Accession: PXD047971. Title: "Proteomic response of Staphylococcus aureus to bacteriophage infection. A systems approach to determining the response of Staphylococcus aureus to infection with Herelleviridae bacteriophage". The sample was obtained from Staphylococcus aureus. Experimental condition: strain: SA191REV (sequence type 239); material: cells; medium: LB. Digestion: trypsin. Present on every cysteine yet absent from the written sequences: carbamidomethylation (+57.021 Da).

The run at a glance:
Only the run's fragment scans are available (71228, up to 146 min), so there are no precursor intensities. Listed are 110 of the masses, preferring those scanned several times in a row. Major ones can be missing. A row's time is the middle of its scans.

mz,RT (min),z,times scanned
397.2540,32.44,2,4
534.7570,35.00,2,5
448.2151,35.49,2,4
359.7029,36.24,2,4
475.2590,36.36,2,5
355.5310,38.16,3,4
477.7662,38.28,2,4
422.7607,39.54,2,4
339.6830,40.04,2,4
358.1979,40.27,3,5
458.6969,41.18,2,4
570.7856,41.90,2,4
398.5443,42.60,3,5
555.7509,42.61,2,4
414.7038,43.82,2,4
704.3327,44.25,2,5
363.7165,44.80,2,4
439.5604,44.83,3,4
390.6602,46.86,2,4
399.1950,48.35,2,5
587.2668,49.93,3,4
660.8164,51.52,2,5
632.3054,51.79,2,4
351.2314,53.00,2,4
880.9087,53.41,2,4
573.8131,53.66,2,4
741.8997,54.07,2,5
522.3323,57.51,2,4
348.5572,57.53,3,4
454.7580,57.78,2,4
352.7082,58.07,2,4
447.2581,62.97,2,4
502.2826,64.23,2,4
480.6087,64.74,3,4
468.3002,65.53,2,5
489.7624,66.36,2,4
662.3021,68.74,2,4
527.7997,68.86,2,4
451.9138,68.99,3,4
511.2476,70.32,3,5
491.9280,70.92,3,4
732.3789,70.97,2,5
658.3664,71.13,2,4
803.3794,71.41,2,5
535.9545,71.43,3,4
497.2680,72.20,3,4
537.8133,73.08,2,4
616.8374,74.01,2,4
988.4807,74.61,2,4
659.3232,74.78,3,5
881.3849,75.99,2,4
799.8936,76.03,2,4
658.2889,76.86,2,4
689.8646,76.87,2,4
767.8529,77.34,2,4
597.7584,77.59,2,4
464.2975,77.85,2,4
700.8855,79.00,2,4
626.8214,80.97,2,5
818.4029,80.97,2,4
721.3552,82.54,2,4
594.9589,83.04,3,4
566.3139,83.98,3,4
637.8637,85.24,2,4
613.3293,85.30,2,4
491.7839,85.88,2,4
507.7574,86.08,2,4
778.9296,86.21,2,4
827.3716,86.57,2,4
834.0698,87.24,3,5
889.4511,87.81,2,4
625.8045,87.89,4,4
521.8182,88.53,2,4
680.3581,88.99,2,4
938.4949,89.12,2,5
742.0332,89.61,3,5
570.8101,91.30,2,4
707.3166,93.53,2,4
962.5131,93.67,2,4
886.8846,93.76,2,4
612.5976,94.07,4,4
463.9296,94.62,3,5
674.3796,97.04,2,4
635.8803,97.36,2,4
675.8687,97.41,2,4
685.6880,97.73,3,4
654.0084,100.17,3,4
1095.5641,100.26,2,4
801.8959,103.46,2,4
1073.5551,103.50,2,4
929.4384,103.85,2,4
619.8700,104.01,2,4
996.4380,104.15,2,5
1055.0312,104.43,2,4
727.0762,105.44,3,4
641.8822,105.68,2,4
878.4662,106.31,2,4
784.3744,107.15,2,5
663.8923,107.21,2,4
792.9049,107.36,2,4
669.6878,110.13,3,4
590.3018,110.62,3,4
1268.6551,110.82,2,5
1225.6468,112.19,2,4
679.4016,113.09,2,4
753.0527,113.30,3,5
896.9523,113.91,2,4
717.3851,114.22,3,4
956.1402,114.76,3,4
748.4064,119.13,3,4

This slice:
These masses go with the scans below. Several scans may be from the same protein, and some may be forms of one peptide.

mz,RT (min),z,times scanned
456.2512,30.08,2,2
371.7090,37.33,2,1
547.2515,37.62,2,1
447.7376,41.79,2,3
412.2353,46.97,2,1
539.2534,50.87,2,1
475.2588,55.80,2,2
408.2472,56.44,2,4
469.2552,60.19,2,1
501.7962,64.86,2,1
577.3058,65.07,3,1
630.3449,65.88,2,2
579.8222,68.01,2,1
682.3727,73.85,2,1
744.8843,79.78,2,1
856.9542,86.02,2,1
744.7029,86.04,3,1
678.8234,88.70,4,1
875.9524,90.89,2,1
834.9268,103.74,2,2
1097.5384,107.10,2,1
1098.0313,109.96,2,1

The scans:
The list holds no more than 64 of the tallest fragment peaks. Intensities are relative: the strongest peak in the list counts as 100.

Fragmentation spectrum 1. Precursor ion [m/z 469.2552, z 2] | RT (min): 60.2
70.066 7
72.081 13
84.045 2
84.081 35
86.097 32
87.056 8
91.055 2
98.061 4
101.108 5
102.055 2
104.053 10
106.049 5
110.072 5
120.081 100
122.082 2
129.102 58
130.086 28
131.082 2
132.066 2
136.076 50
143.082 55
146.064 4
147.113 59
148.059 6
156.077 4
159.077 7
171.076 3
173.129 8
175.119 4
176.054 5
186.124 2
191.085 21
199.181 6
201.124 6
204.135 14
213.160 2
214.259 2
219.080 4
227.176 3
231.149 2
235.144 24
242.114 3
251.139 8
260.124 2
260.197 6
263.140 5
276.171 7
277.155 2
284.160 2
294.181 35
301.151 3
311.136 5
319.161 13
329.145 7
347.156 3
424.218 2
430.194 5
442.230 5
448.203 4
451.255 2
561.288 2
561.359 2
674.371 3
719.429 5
Matched peaks: 147.113 y1 +K, 260.197 y2 +L, 561.359 y5 +TSI, 719.429 y7 +SA, 219.080 b2 +SM, 129.102 y1-18, 130.086 y1-17, 191.085 a2, 242.114 int(SAT-18), 260.124 int(SAT), 347.156 int(SATS), 84.081 imm K-17, 86.097 imm L/I, 101.108 imm K, 104.053 imm M
Proposed peptides:
#1 SMSATSILK (prob. 95%)
Protein: Phosphoenolpyruvate-protein phosphotransferase (ptsI, P51183)

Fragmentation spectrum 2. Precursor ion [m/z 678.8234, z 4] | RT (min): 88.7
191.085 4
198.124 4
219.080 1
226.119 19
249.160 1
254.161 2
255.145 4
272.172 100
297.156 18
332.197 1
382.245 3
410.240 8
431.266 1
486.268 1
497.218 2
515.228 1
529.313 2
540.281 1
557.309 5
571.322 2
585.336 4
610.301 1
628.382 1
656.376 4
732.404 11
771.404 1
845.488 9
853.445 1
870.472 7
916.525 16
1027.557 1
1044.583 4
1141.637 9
Matched peaks: 853.445 y15^2, 249.160 a2
Proposed peptides:
#1 YLVGNDDETHISEVVLEHVESGDR (prob. 60%)
#2 none of these (prob. 40%)
Protein: Ferredoxin--NADP reductase (SAV2372, Q99RQ5) (or a close relative), if the peptide is right

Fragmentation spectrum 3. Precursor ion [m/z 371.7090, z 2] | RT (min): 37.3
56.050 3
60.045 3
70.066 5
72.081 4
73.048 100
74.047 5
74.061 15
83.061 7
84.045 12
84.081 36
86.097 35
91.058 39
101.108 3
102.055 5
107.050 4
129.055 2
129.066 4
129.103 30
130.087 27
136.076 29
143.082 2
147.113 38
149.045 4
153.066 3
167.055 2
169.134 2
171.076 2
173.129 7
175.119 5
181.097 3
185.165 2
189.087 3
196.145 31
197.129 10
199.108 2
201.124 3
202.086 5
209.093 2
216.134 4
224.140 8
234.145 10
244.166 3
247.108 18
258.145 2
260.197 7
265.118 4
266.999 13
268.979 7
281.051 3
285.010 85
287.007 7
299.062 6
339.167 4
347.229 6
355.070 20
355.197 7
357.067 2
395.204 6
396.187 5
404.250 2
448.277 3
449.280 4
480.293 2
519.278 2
Matched peaks: 147.113 y1 +K, 234.145 y2 +S, 347.229 y3 +L, 404.250 y4 +G, 339.167 b3 +[Gln->pyro-Glu]-QIN, 396.187 b4 +G, 129.103 y1-18, 130.087 y1-17, 216.134 y2-18, 84.045 a1, 197.129 a2, 258.145 int(GLS), 60.045 imm S, 84.081 imm K-17, 86.097 imm L/I, 101.108 imm K
Proposed peptides:
#1 [Gln->pyro-Glu]-QINGLSK (prob. 99%)
Protein: Phosphoenolpyruvate-protein phosphotransferase (ptsI, P51183)

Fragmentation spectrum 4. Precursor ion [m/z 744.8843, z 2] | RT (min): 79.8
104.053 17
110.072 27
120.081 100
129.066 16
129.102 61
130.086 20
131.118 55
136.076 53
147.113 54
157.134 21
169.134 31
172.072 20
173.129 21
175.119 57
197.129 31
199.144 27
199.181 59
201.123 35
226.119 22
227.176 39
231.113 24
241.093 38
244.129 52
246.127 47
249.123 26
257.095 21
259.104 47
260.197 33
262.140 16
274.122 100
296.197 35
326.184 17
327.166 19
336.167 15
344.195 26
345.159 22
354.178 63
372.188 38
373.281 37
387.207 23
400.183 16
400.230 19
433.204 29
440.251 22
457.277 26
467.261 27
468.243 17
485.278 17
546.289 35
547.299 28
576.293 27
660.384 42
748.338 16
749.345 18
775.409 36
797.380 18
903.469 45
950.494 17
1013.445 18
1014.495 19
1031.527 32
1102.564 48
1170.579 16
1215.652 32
Matched peaks: 244.129 y2 +PQ, 400.230 y3 +R, 547.299 y4 +F, 660.384 y5 +I, 775.409 y6 +D, 903.469 y7 +Q, 1031.527 y8 +Q, 1102.564 y9 +A, 1215.652 y10 +L, 274.122 b2 +LC, 387.207 b3 +L, 129.066 y1-18, 226.119 y2-18, 1014.495 y8-17, 246.127 a2, 345.159 int(CLA), 120.081 imm F
Proposed peptides:
#1 LCLAQQDIFRPQ (prob. 99%)
Protein: Phosphoenolpyruvate-protein phosphotransferase (ptsI, P51183)

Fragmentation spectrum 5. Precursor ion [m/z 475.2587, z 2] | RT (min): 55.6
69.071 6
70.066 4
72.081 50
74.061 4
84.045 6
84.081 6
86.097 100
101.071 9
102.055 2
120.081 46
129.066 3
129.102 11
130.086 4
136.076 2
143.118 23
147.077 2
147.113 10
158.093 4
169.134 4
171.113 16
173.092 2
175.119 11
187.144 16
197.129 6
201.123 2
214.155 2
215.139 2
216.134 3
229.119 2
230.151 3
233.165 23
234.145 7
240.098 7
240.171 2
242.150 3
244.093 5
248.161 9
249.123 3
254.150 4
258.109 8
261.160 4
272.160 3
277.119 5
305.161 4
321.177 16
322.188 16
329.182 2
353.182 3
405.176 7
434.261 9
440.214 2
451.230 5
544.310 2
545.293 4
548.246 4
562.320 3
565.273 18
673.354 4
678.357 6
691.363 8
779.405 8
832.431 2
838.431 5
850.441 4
Matched peaks: 175.119 y1 +R, 322.188 y2 +F, 451.230 y3 +E, 565.273 y4 +N, 678.357 y5 +I, 779.405 y6 +T, 850.441 y7 +A, 171.113 b2 +VA, 272.160 b3 +T, 158.093 y1-17, 305.161 y2-17, 548.246 y4-17, 832.431 y7-18, 254.150 b3-18, 143.118 a2, 173.092 int(AT), 187.144 int(TI-28), 197.129 int(TI-18), 215.139 int(TI), 244.093 int(NE), 249.123 int(EF-28), 277.119 int(EF), 329.182 int(TIN), 72.081 imm V, 74.061 imm T, 84.045 imm E-18, 86.097 imm L/I, 102.055 imm E, 120.081 imm F
Proposed peptides:
#1 VATINEFR (prob. 99%)
Protein: Phosphoenolpyruvate-protein phosphotransferase (ptsI, P51183)

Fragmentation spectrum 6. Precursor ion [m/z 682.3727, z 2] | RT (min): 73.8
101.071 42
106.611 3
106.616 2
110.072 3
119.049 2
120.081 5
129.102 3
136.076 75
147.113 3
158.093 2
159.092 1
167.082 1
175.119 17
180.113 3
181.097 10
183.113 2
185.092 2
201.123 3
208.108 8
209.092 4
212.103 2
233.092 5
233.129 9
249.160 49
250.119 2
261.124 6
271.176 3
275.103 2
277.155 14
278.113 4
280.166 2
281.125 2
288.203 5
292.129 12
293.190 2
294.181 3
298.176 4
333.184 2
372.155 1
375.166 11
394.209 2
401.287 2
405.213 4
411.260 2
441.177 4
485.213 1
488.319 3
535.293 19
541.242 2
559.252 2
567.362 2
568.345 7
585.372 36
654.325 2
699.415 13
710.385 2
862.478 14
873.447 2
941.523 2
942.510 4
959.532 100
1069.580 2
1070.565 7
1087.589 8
Matched peaks: 175.119 y1 +R, 288.203 y2 +L, 401.287 y3 +I, 488.319 y4 +S, 585.372 y5 +P, 293.190 y5^2, 699.415 y6 +N, 862.478 y7 +Y, 959.532 y8 +P, 1087.589 y9 +Q, 277.155 b2 +LY, 405.213 b3 +Q, 158.093 y1-17, 271.176 y2-17, 567.362 y5-18, 568.345 y5-17, 941.523 y8-18, 942.510 y8-17, 1069.580 y9-18, 1070.565 y9-17, 535.293 y9-18^2, 249.160 a2, 167.082 int(PS-18), 183.113 int(SI-18), 185.092 int(PS), 201.123 int(SI), 212.103 int(NP), 233.129 int(PY-28), 250.119 int(YN-28), 261.124 int(PY), 278.113 int(YN), 280.166 int(PSI-18), 292.129 int(YQ), 298.176 int(PSI), 375.166 int(PYN), 411.260 int(PSIL), 559.252 int(PYNPS), 101.071 imm Q, 136.076 imm Y
Proposed peptides:
#1 LYQPYNPSILR (prob. 99%)
Protein: Phosphoenolpyruvate-protein phosphotransferase (ptsI, P51183)

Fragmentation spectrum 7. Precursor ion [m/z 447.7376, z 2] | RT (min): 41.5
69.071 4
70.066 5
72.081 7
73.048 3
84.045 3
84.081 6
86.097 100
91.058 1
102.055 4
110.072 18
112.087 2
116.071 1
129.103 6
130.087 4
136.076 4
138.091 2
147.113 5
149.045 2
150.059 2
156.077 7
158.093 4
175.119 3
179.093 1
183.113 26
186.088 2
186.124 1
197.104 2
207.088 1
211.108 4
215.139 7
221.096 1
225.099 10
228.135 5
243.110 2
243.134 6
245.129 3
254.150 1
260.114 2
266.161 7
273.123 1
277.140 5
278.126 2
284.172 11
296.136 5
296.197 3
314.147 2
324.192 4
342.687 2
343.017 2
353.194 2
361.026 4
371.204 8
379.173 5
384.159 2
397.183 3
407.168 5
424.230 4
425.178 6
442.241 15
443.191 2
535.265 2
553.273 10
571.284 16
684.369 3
Matched peaks: 147.113 y1 +K, 284.172 y2 +H, 371.204 y3 +S, 442.241 y4 +A, 571.284 y5 +E, 684.369 y6 +I, 342.687 y6^2, 211.108 b2 +[Gln->pyro-Glu]-QV, 324.192 b3 +I, 129.103 y1-18, 130.087 y1-17, 266.161 y2-18, 353.194 y3-18, 424.230 y4-18, 553.273 y5-18, 277.140 y5-18^2, 84.045 a1, 183.113 a2, 296.197 a3, 197.104 int(SH-28), 207.088 int(SH-18), 215.139 int(IE-28), 225.099 int(SH), 243.134 int(IE), 278.126 int(ASH-18), 296.136 int(ASH), 425.178 int(EASH), 72.081 imm V, 84.081 imm K-17, 86.097 imm L/I, 102.055 imm E, 110.072 imm H
Proposed peptides:
#1 [Gln->pyro-Glu]-QVIEASHK (prob. 99%)
Protein: Phosphoenolpyruvate-protein phosphotransferase (ptsI, P51183)

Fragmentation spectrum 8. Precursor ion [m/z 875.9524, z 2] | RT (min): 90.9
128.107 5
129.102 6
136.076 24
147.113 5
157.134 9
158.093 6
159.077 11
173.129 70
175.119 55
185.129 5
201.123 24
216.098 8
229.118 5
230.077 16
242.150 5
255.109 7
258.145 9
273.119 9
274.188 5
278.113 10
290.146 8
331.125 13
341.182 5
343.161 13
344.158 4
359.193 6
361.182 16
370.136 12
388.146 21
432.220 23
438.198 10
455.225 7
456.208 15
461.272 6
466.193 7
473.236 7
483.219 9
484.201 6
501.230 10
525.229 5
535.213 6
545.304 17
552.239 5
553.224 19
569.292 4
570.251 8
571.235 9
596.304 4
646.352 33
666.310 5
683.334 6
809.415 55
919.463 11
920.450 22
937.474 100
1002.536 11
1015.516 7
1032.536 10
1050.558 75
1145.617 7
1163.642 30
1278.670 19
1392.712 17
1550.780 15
Matched peaks: 175.119 y1 +R, 290.146 y2 +D, 361.182 y3 +A, 432.220 y4 +A, 545.304 y5 +L, 646.352 y6 +T, 809.415 y7 +Y, 937.474 y8 +Q, 1050.558 y9 +I, 1163.642 y10 +L, 1278.670 y11 +D, 1392.712 y12 +N, 1550.780 y14 +GT, 201.123 b2 +SI, 258.145 b3 +G, 359.193 b4 +T, 473.236 b5 +N, 158.093 y1-17, 273.119 y2-17, 344.158 y3-17, 919.463 y8-18, 920.450 y8-17, 341.182 b4-18, 455.225 b5-18, 456.208 b5-17, 570.251 b6-18, 571.235 b6-17, 683.334 b7-18, 173.129 a2, 157.134 int(LA-28), 159.077 int(GT), 185.129 int(LA), 216.098 int(TN), 229.118 int(DL), 230.077 int(ND), 242.150 int(IQ), 331.125 int(TND), 343.161 int(NDL), 388.146 int(GTND), 136.076 imm Y
Proposed peptides:
#1 SIGTNDLIQYTLAADR (prob. 99%)
Protein: Phosphoenolpyruvate-protein phosphotransferase (ptsI, P51183)

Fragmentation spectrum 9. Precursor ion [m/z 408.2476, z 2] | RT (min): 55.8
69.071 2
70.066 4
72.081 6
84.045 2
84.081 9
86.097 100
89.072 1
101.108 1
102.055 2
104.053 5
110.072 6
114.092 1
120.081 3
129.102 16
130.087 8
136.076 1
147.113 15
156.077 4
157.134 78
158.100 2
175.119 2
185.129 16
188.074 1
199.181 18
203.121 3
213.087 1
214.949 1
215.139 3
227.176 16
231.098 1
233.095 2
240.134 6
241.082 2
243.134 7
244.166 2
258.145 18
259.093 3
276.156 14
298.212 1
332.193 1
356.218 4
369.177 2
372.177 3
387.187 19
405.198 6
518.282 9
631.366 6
Matched peaks: 147.113 y1 +K, 276.156 y2 +E, 405.198 y3 +E, 518.282 y4 +L, 631.366 y5 +L, 185.129 b2 +AI, 298.212 b3 +L, 129.102 y1-18, 130.087 y1-17, 258.145 y2-18, 387.187 y3-18, 157.134 a2, 199.181 int(IL-28), 215.139 int(LE-28), 227.176 int(IL), 231.098 int(EE-28), 241.082 int(EE-18), 243.134 int(LE), 259.093 int(EE), 356.218 int(LLE), 372.177 int(LEE), 84.045 imm E-18, 84.081 imm K-17, 86.097 imm L/I, 101.108 imm K, 102.055 imm E
Proposed peptides:
#1 AILLEEK (prob. 80%)
#2 none of these (prob. 20%)
Protein: Phosphoenolpyruvate-protein phosphotransferase (ptsI, P51183), if the peptide is right

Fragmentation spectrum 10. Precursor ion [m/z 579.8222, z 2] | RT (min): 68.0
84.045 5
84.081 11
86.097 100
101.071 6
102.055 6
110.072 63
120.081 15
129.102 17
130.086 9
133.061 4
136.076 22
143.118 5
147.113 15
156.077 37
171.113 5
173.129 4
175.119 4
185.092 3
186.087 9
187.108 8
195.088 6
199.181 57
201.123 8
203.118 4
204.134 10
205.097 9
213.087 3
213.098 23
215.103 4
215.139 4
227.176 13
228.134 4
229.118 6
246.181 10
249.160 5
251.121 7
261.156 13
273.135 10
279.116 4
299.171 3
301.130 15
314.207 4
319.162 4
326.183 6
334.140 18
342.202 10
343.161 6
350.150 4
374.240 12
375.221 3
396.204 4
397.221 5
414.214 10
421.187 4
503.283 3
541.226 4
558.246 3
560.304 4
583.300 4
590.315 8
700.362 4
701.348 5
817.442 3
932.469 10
Matched peaks: 147.113 y1 +K, 204.134 y2 +G, 261.156 y3 +G, 374.240 y4 +L, 503.283 y5 +E, 590.315 y6 +S, 817.442 y8 +VQ, 932.469 y9 +D, 227.176 b2 +LI, 342.202 b3 +D, 129.102 y1-18, 130.086 y1-17, 187.108 y2-17, 700.362 y7-18, 701.348 y7-17, 199.181 a2, 314.207 a3, 143.118 int(LG-28), 171.113 int(LG), 201.123 int(ID-28), 215.103 int(DV), 228.134 int(VQ), 229.118 int(ID), 343.161 int(DVQ), 84.045 imm E-18, 84.081 imm K-17, 86.097 imm L/I, 101.071 imm Q, 102.055 imm E
Proposed peptides:
#1 LIDVQSELGGK (prob. 99%)
Protein: Ferredoxin--NADP reductase (SAV2372, Q99RQ5) (or a close relative)

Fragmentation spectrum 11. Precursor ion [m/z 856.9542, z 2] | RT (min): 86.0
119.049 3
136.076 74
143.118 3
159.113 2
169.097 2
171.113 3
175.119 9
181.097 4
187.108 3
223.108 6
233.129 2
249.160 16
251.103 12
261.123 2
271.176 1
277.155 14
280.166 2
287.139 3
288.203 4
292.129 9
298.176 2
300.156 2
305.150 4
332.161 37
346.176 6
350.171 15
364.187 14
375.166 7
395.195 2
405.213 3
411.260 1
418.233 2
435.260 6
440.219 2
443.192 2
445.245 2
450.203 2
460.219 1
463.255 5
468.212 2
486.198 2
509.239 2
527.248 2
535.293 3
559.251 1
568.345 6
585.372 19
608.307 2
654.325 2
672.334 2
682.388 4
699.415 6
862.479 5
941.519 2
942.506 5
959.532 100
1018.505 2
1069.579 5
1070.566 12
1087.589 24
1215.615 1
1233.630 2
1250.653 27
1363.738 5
Relative to scan 6, this peptide measures about 349.16 Da heavier. Recurring here: that scan's y1, y2, y5, y6, y7, y8 and y9.
Matched peaks: 175.119 y1 +R, 288.203 y2 +L, 585.372 y5 +PSI, 699.415 y6 +N, 862.479 y7 +Y, 959.532 y8 +P, 1087.589 y9 +Q, 1250.653 y10 +Y, 1363.738 y11 +L, 187.108 b2 +VS, 350.171 b3 +Y, 463.255 b4 +L, 271.176 y2-17, 568.345 y5-17, 682.388 y6-17, 941.519 y8-18, 942.506 y8-17, 1069.579 y9-18, 1070.566 y9-17, 535.293 y9-18^2, 1233.630 y10-17, 169.097 b2-18, 332.161 b3-18, 445.245 b4-18, 608.307 b5-18, 159.113 a2, 435.260 a4, 223.108 int(SY-28), 233.129 int(PY-28), 249.160 int(YL-28), 251.103 int(SY), 261.123 int(PY), 277.155 int(YL), 280.166 int(PSI-18), 292.129 int(YQ), 298.176 int(PSI), 346.176 int(SYL-18), 364.187 int(SYL), 375.166 int(PYN), 405.213 int(LYQ), 411.260 int(PSIL), 440.219 int(YLY), 527.248 int(SYLY), 559.251 int(PYNPS), 672.334 int(PYNPSI), 136.076 imm Y
Proposed peptides:
#1 VSYLYQPYNPSILR (prob. 99%)
Protein: Phosphoenolpyruvate-protein phosphotransferase (ptsI, P51183)

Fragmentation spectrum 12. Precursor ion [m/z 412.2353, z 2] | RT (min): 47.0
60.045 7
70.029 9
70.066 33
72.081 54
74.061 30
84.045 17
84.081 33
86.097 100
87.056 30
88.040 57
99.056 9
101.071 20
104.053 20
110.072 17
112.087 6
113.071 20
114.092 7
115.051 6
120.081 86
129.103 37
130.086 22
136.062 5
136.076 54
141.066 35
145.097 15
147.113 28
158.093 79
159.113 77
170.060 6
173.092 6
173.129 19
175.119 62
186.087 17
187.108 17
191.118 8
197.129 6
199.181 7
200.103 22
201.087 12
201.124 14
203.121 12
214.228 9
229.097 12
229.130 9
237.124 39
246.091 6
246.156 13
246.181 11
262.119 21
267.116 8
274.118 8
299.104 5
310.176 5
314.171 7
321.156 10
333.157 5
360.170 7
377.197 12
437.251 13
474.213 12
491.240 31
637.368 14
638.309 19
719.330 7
Matched peaks: no assignments
Proposed peptides: unknown

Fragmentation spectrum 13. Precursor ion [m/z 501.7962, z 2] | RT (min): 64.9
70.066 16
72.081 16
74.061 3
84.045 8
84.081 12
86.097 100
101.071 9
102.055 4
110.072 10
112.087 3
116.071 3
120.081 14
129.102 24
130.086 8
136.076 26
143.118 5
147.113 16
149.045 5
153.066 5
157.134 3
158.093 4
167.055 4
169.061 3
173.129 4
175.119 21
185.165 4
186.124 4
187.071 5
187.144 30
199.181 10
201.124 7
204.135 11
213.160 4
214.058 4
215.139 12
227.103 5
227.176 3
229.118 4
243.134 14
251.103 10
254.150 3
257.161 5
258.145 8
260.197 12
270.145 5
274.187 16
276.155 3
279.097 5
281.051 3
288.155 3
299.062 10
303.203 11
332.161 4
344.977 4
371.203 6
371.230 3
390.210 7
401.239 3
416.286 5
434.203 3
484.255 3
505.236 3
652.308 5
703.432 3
Matched peaks: 147.113 y1 +K, 204.135 y2 +G, 303.203 y3 +V, 416.286 y4 +I, 703.432 y7 +STV, 187.071 b2 +EG, 129.102 y1-18, 130.086 y1-17, 186.124 y2-18, 169.061 b2-18, 102.055 a1, 258.145 int(GLS), 270.145 int(STV-18), 288.155 int(STV), 401.239 int(LSTV), 72.081 imm V, 74.061 imm T, 84.045 imm E-18, 84.081 imm K-17, 86.097 imm L/I
Proposed peptides:
#1 EGLSTVIVGK (prob. 85%)
#2 none of these (prob. 15%)

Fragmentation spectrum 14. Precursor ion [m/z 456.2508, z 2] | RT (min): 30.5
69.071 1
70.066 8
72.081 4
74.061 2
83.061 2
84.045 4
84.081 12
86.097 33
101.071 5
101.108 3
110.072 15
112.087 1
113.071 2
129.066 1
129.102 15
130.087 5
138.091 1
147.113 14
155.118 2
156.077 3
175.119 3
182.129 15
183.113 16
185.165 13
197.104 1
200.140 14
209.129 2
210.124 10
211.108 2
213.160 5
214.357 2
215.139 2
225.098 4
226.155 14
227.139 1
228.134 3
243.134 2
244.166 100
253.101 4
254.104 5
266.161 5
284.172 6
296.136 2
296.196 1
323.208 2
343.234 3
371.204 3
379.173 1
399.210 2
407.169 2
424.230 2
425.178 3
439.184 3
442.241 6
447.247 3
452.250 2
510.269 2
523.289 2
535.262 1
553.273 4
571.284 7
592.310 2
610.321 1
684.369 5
Relative to scan 7, the neutral mass is about 17.03 Da heavier. Recurring here: scan 7's y1, y2, y3, y4, y5 and y6. Moved by the same mass: scan 7's b2 to 228.134.
Matched peaks: 147.113 y1 +K, 284.172 y2 +H, 371.204 y3 +S, 442.241 y4 +A, 571.284 y5 +E, 684.369 y6 +I, 228.134 b2 +QV, 129.102 y1-18, 130.087 y1-17, 266.161 y2-18, 424.230 y4-18, 553.273 y5-18, 210.124 b2-18, 211.108 b2-17, 323.208 b3-18, 452.250 b4-18, 523.289 b5-18, 610.321 b6-18, 101.071 a1, 200.140 a2, 447.247 parent-18^2, 296.136 int(ASH), 425.178 int(EASH), 72.081 imm V, 84.045 imm E-18, 84.081 imm K-17, 86.097 imm L/I, 101.108 imm K, 110.072 imm H
Proposed peptides:
#1 QVIEASHK (prob. 99%)
Protein: Phosphoenolpyruvate-protein phosphotransferase (ptsI, P51183)

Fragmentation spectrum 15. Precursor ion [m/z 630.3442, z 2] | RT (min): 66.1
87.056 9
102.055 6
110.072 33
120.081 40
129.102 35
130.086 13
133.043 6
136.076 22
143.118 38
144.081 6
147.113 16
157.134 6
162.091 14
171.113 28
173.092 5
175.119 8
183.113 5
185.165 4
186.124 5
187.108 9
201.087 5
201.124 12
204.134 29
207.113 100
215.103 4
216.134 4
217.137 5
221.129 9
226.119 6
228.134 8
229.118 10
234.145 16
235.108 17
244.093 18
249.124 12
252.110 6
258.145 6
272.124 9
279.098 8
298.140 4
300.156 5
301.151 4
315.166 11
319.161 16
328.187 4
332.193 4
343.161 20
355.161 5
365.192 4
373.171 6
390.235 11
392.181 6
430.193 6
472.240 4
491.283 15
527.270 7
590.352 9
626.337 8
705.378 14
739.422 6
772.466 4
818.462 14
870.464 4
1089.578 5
Matched peaks: no assignments
Proposed peptides: not identified
Part of the spectrum fits: YDLMLVHTNR, charge 2, m/z 631.32; its peaks: 175.119 y1, 279.098 b2, 392.181 b3, 527.270 y4, 626.337 y5, 739.422 y6, 870.464 y7

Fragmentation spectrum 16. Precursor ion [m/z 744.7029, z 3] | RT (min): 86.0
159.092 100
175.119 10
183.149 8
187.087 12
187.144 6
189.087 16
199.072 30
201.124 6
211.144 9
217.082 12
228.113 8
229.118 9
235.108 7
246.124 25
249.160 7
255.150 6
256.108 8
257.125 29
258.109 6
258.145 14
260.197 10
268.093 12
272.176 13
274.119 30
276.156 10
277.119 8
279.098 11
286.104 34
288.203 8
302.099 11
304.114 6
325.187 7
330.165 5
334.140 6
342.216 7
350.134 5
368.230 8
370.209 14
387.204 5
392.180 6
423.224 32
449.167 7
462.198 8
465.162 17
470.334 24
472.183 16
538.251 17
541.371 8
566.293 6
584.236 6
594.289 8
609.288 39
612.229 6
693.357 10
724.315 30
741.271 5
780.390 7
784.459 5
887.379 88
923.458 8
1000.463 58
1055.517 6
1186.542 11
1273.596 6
Matched peaks: no assignments
Proposed peptides: unidentified
Part of the spectrum fits: DTSWIYDADFEK, charge 2, m/z 745.33; its peaks: 217.082 b2, 276.156 y2, 304.114 b3, 423.224 y3, 538.251 y4, 609.288 y5, 724.315 y6, 887.379 y7, 1000.463 y8, 1186.542 y9

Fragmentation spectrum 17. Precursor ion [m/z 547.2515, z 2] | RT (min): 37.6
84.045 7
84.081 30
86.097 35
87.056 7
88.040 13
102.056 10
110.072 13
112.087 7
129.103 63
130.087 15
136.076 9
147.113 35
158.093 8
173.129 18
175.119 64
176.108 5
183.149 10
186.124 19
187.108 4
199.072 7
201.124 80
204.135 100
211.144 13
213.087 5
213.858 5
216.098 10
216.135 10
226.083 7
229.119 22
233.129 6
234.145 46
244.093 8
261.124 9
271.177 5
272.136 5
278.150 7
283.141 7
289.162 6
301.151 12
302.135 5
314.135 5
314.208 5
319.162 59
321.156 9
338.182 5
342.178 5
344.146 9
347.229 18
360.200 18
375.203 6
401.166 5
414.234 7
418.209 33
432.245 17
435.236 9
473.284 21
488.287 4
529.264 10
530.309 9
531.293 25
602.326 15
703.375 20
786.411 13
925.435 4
Matched peaks: 175.119 y1 +R, 289.162 y2 +N, 360.200 y3 +A, 473.284 y4 +L, 602.326 y5 +E, 703.375 y6 +T, 244.093 b2 +NE, 158.093 y1-17, 272.136 y2-17, 786.411 y7-64, 226.083 b2-18, 87.056 a1, 216.098 a2, 84.045 imm E-18, 86.097 imm L/I, 102.056 imm E, 112.087 imm R-17
Proposed peptides:
#1 NEM[Oxidation]TELANR (prob. 99%)
Protein: Phosphoenolpyruvate-protein phosphotransferase (ptsI, P51183)

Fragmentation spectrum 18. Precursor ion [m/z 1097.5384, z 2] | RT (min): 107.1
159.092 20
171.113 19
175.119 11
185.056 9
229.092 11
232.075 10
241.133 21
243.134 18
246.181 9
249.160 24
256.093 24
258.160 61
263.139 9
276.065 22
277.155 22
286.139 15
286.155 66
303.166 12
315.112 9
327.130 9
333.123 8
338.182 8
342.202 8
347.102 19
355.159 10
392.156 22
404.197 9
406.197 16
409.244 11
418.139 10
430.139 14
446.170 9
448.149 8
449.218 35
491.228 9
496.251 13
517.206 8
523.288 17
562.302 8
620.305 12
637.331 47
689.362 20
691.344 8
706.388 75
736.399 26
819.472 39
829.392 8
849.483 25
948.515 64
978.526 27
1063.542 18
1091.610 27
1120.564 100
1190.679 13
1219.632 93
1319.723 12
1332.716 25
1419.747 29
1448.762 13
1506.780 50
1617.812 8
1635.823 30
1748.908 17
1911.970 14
Matched peaks: 246.181 y2 +VK, 409.244 y3 +Y, 523.288 y4 +N, 637.331 y5 +N, 736.399 y6 +V, 849.483 y7 +L, 978.526 y8 +E, 1091.610 y9 +I, 1190.679 y10 +V, 1319.723 y11 +E, 1448.762 y12 +E, 1748.908 y15 +ATQ, 171.113 b2 +AV, 286.139 b3 +D, 446.170 b4 +C, 517.206 b5 +A, 620.305 y5-17, 315.112 int(CAT-18), 333.123 int(CAT), 342.202 int(EVI), 347.102 int(DCA), 392.156 int(NNY), 448.149 int(DCAT), 491.228 int(VNNY)
Proposed peptides:
#1 AVDCATQEEVIELVNNYVK (prob. 99%)
Protein: Phosphoenolpyruvate-protein phosphotransferase (ptsI, P51183)

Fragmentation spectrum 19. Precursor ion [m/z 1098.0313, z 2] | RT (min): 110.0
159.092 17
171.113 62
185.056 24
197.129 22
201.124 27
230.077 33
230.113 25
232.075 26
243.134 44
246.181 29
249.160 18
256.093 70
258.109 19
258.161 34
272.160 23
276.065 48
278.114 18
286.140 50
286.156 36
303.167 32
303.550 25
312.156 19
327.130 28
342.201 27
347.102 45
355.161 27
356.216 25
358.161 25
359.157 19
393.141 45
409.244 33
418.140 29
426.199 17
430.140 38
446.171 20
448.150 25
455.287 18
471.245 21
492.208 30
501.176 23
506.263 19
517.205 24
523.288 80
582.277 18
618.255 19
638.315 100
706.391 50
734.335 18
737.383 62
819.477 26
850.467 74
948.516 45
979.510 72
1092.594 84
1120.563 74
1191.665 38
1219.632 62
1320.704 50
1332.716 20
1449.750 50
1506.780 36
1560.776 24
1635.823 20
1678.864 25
Compared with scan 18, the neutral mass is about 0.99 Da heavier. Shared peaks include that scan's b2, b3, b4, b5, y2, y3 and y4. Shifted by that mass: scan 18's y5 to 638.315, y6 to 737.383, y7 to 850.467, y8 to 979.510, y9 to 1092.594.
Matched peaks: 246.181 y2 +VK, 409.244 y3 +Y, 523.288 y4 +N, 638.315 y5 +N[Deamidated], 737.383 y6 +V, 850.467 y7 +L, 979.510 y8 +E, 1092.594 y9 +I, 1191.665 y10 +V, 1320.704 y11 +E, 1449.750 y12 +E, 1678.864 y14 +TQ, 171.113 b2 +AV, 286.140 b3 +D, 446.171 b4 +C, 517.205 b5 +A, 618.255 b6 +T, 506.263 y4-17, 1560.776 y13-17, 230.077 int(N[Deamidated]N), 230.113 int(TQ), 232.075 int(CA), 243.134 int(IE), 258.109 int(QE), 276.065 int(DC), 278.114 int(NY), 342.201 int(EVI), 347.102 int(DCA), 356.216 int(IEL), 358.161 int(EEV), 359.157 int(TQE), 393.141 int(N[Deamidated]NY), 448.150 int(DCAT), 455.287 int(VIEL), 471.245 int(EEVI), 492.208 int(VN[Deamidated]NY)
Proposed peptides:
#1 AVDCATQEEVIELVN[Deamidated]NYVK (prob. 98%)
Protein: Phosphoenolpyruvate-protein phosphotransferase (ptsI, P51183)

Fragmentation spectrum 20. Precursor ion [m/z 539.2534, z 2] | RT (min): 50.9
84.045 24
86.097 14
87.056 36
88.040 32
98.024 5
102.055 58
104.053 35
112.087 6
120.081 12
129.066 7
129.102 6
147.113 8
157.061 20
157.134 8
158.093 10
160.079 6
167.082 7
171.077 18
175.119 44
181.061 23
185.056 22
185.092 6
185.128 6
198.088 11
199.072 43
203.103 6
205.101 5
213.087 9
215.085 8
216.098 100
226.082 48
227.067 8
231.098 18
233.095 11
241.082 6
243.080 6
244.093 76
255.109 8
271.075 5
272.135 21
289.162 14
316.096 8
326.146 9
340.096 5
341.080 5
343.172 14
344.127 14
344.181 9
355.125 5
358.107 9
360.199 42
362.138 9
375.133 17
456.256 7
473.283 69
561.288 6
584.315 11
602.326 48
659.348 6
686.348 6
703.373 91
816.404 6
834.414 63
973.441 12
Compared with scan 17, the neutral mass is about 16.00 Da lighter. The peaks in common include scan 17's b2, y1, y2, y3, y4, y5 and y6.
Matched peaks: 175.119 y1 +R, 289.162 y2 +N, 360.199 y3 +A, 473.283 y4 +L, 602.326 y5 +E, 703.373 y6 +T, 834.414 y7 +M, 244.093 b2 +NE, 375.133 b3 +M, 158.093 y1-17, 272.135 y2-17, 343.172 y3-17, 456.256 y4-17, 584.315 y5-18, 686.348 y6-17, 816.404 y7-18, 226.082 b2-18, 227.067 b2-17, 358.107 b3-17, 87.056 a1, 216.098 a2, 157.134 int(LA-28), 185.128 int(LA), 203.103 int(TE-28), 205.101 int(MT-28), 213.087 int(TE-18), 215.085 int(MT-18), 231.098 int(TE), 233.095 int(MT), 344.127 int(EMT-18), 344.181 int(TEL), 362.138 int(EMT), 84.045 imm E-18, 86.097 imm L/I, 102.055 imm E, 104.053 imm M, 112.087 imm R-17
Proposed peptides:
#1 NEMTELANR (prob. 99%)
Protein: Phosphoenolpyruvate-protein phosphotransferase (ptsI, P51183)

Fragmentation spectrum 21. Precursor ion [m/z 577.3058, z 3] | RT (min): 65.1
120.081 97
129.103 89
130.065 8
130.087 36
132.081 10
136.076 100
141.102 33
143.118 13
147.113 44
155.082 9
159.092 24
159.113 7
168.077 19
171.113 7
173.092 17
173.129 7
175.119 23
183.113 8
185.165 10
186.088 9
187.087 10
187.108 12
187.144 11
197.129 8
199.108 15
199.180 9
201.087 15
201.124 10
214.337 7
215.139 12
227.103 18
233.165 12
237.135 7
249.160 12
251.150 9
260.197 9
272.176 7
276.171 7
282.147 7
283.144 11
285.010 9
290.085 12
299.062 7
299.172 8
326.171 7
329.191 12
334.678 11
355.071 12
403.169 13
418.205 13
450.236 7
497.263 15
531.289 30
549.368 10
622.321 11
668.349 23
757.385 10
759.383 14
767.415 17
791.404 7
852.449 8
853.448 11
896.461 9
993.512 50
Matched peaks: 175.119 y1 +R, 418.205 y3 +NE, 531.289 y4 +L, 668.349 y5 +H, 334.678 y5^2, 767.415 y6 +V, 896.461 y7 +E, 993.512 y8 +P, 497.263 y8^2, 186.088 b2 +QG, 299.172 b3 +L, 168.077 b2-18, 282.147 b3-17, 326.171 int(PEV), 120.081 imm F, 136.076 imm Y
Proposed peptides:
#1 QGLYFKPEVHLNER (prob. 99%)
Protein: Ferredoxin--NADP reductase (SAV2372, Q99RQ5) (or a close relative)

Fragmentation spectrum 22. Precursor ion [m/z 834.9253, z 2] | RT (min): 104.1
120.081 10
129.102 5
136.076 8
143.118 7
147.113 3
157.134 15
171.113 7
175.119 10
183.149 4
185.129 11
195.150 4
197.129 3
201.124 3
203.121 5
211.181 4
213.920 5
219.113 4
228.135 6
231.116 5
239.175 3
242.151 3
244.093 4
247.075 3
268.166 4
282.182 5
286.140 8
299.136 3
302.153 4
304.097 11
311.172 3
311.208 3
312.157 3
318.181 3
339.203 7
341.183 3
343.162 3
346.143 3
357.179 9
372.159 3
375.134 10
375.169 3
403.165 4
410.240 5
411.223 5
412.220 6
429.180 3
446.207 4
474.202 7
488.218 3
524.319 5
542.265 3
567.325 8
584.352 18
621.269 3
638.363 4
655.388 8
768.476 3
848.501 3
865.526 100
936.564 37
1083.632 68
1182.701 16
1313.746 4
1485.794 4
Matched peaks: no assignments
Proposed peptides: not identified

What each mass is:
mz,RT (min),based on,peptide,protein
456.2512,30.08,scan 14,QVIEASHK,ptsI
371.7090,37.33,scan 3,[Gln->pyro-Glu]-QINGLSK,ptsI
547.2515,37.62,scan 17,NEM[Oxidation]TELANR,ptsI
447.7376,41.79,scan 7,[Gln->pyro-Glu]-QVIEASHK,ptsI
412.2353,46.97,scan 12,no label,-
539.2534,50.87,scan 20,NEMTELANR,ptsI
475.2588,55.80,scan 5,VATINEFR,ptsI
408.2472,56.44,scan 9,AILLEEK (uncertain),"ptsI, if the peptide is right"
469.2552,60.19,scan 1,SMSATSILK,ptsI
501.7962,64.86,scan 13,EGLSTVIVGK,-
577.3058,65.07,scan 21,QGLYFKPEVHLNER,SAV2372 (or a close relative)
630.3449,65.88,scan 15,no label,-
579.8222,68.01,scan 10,LIDVQSELGGK,SAV2372 (or a close relative)
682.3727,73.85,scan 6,LYQPYNPSILR,ptsI
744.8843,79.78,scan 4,LCLAQQDIFRPQ,ptsI
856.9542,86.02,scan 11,VSYLYQPYNPSILR,ptsI
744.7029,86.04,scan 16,no label,-
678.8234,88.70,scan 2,YLVGNDDETHISEVVLEHVESGDR (uncertain),"SAV2372 (or a close relative), if the peptide is right"
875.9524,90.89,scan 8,SIGTNDLIQYTLAADR,ptsI
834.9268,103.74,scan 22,no label,-
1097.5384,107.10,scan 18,AVDCATQEEVIELVNNYVK,ptsI
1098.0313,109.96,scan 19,AVDCATQEEVIELVN[Deamidated]NYVK,ptsI

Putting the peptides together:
- Scans 1, 3, 4, 5, 6, 7, 8, 11, 14, 17, 18, 19 and 20: 10 peptides of Phosphoenolpyruvate-protein phosphotransferase (ptsI, P51183). These scans cover residues 364-375, 395-402, 452-467, 472-485, 489-496, 526-534 and 538-572 of its 572 residues. Scan 9 may belong here too.
- Scans 10 and 21: 2 peptides of Ferredoxin--NADP reductase (SAV2372, Q99RQ5). These scans cover residues 29-39 and 69-82 of its 344 residues. Each could also come from a close relative. Scan 2 may belong here too.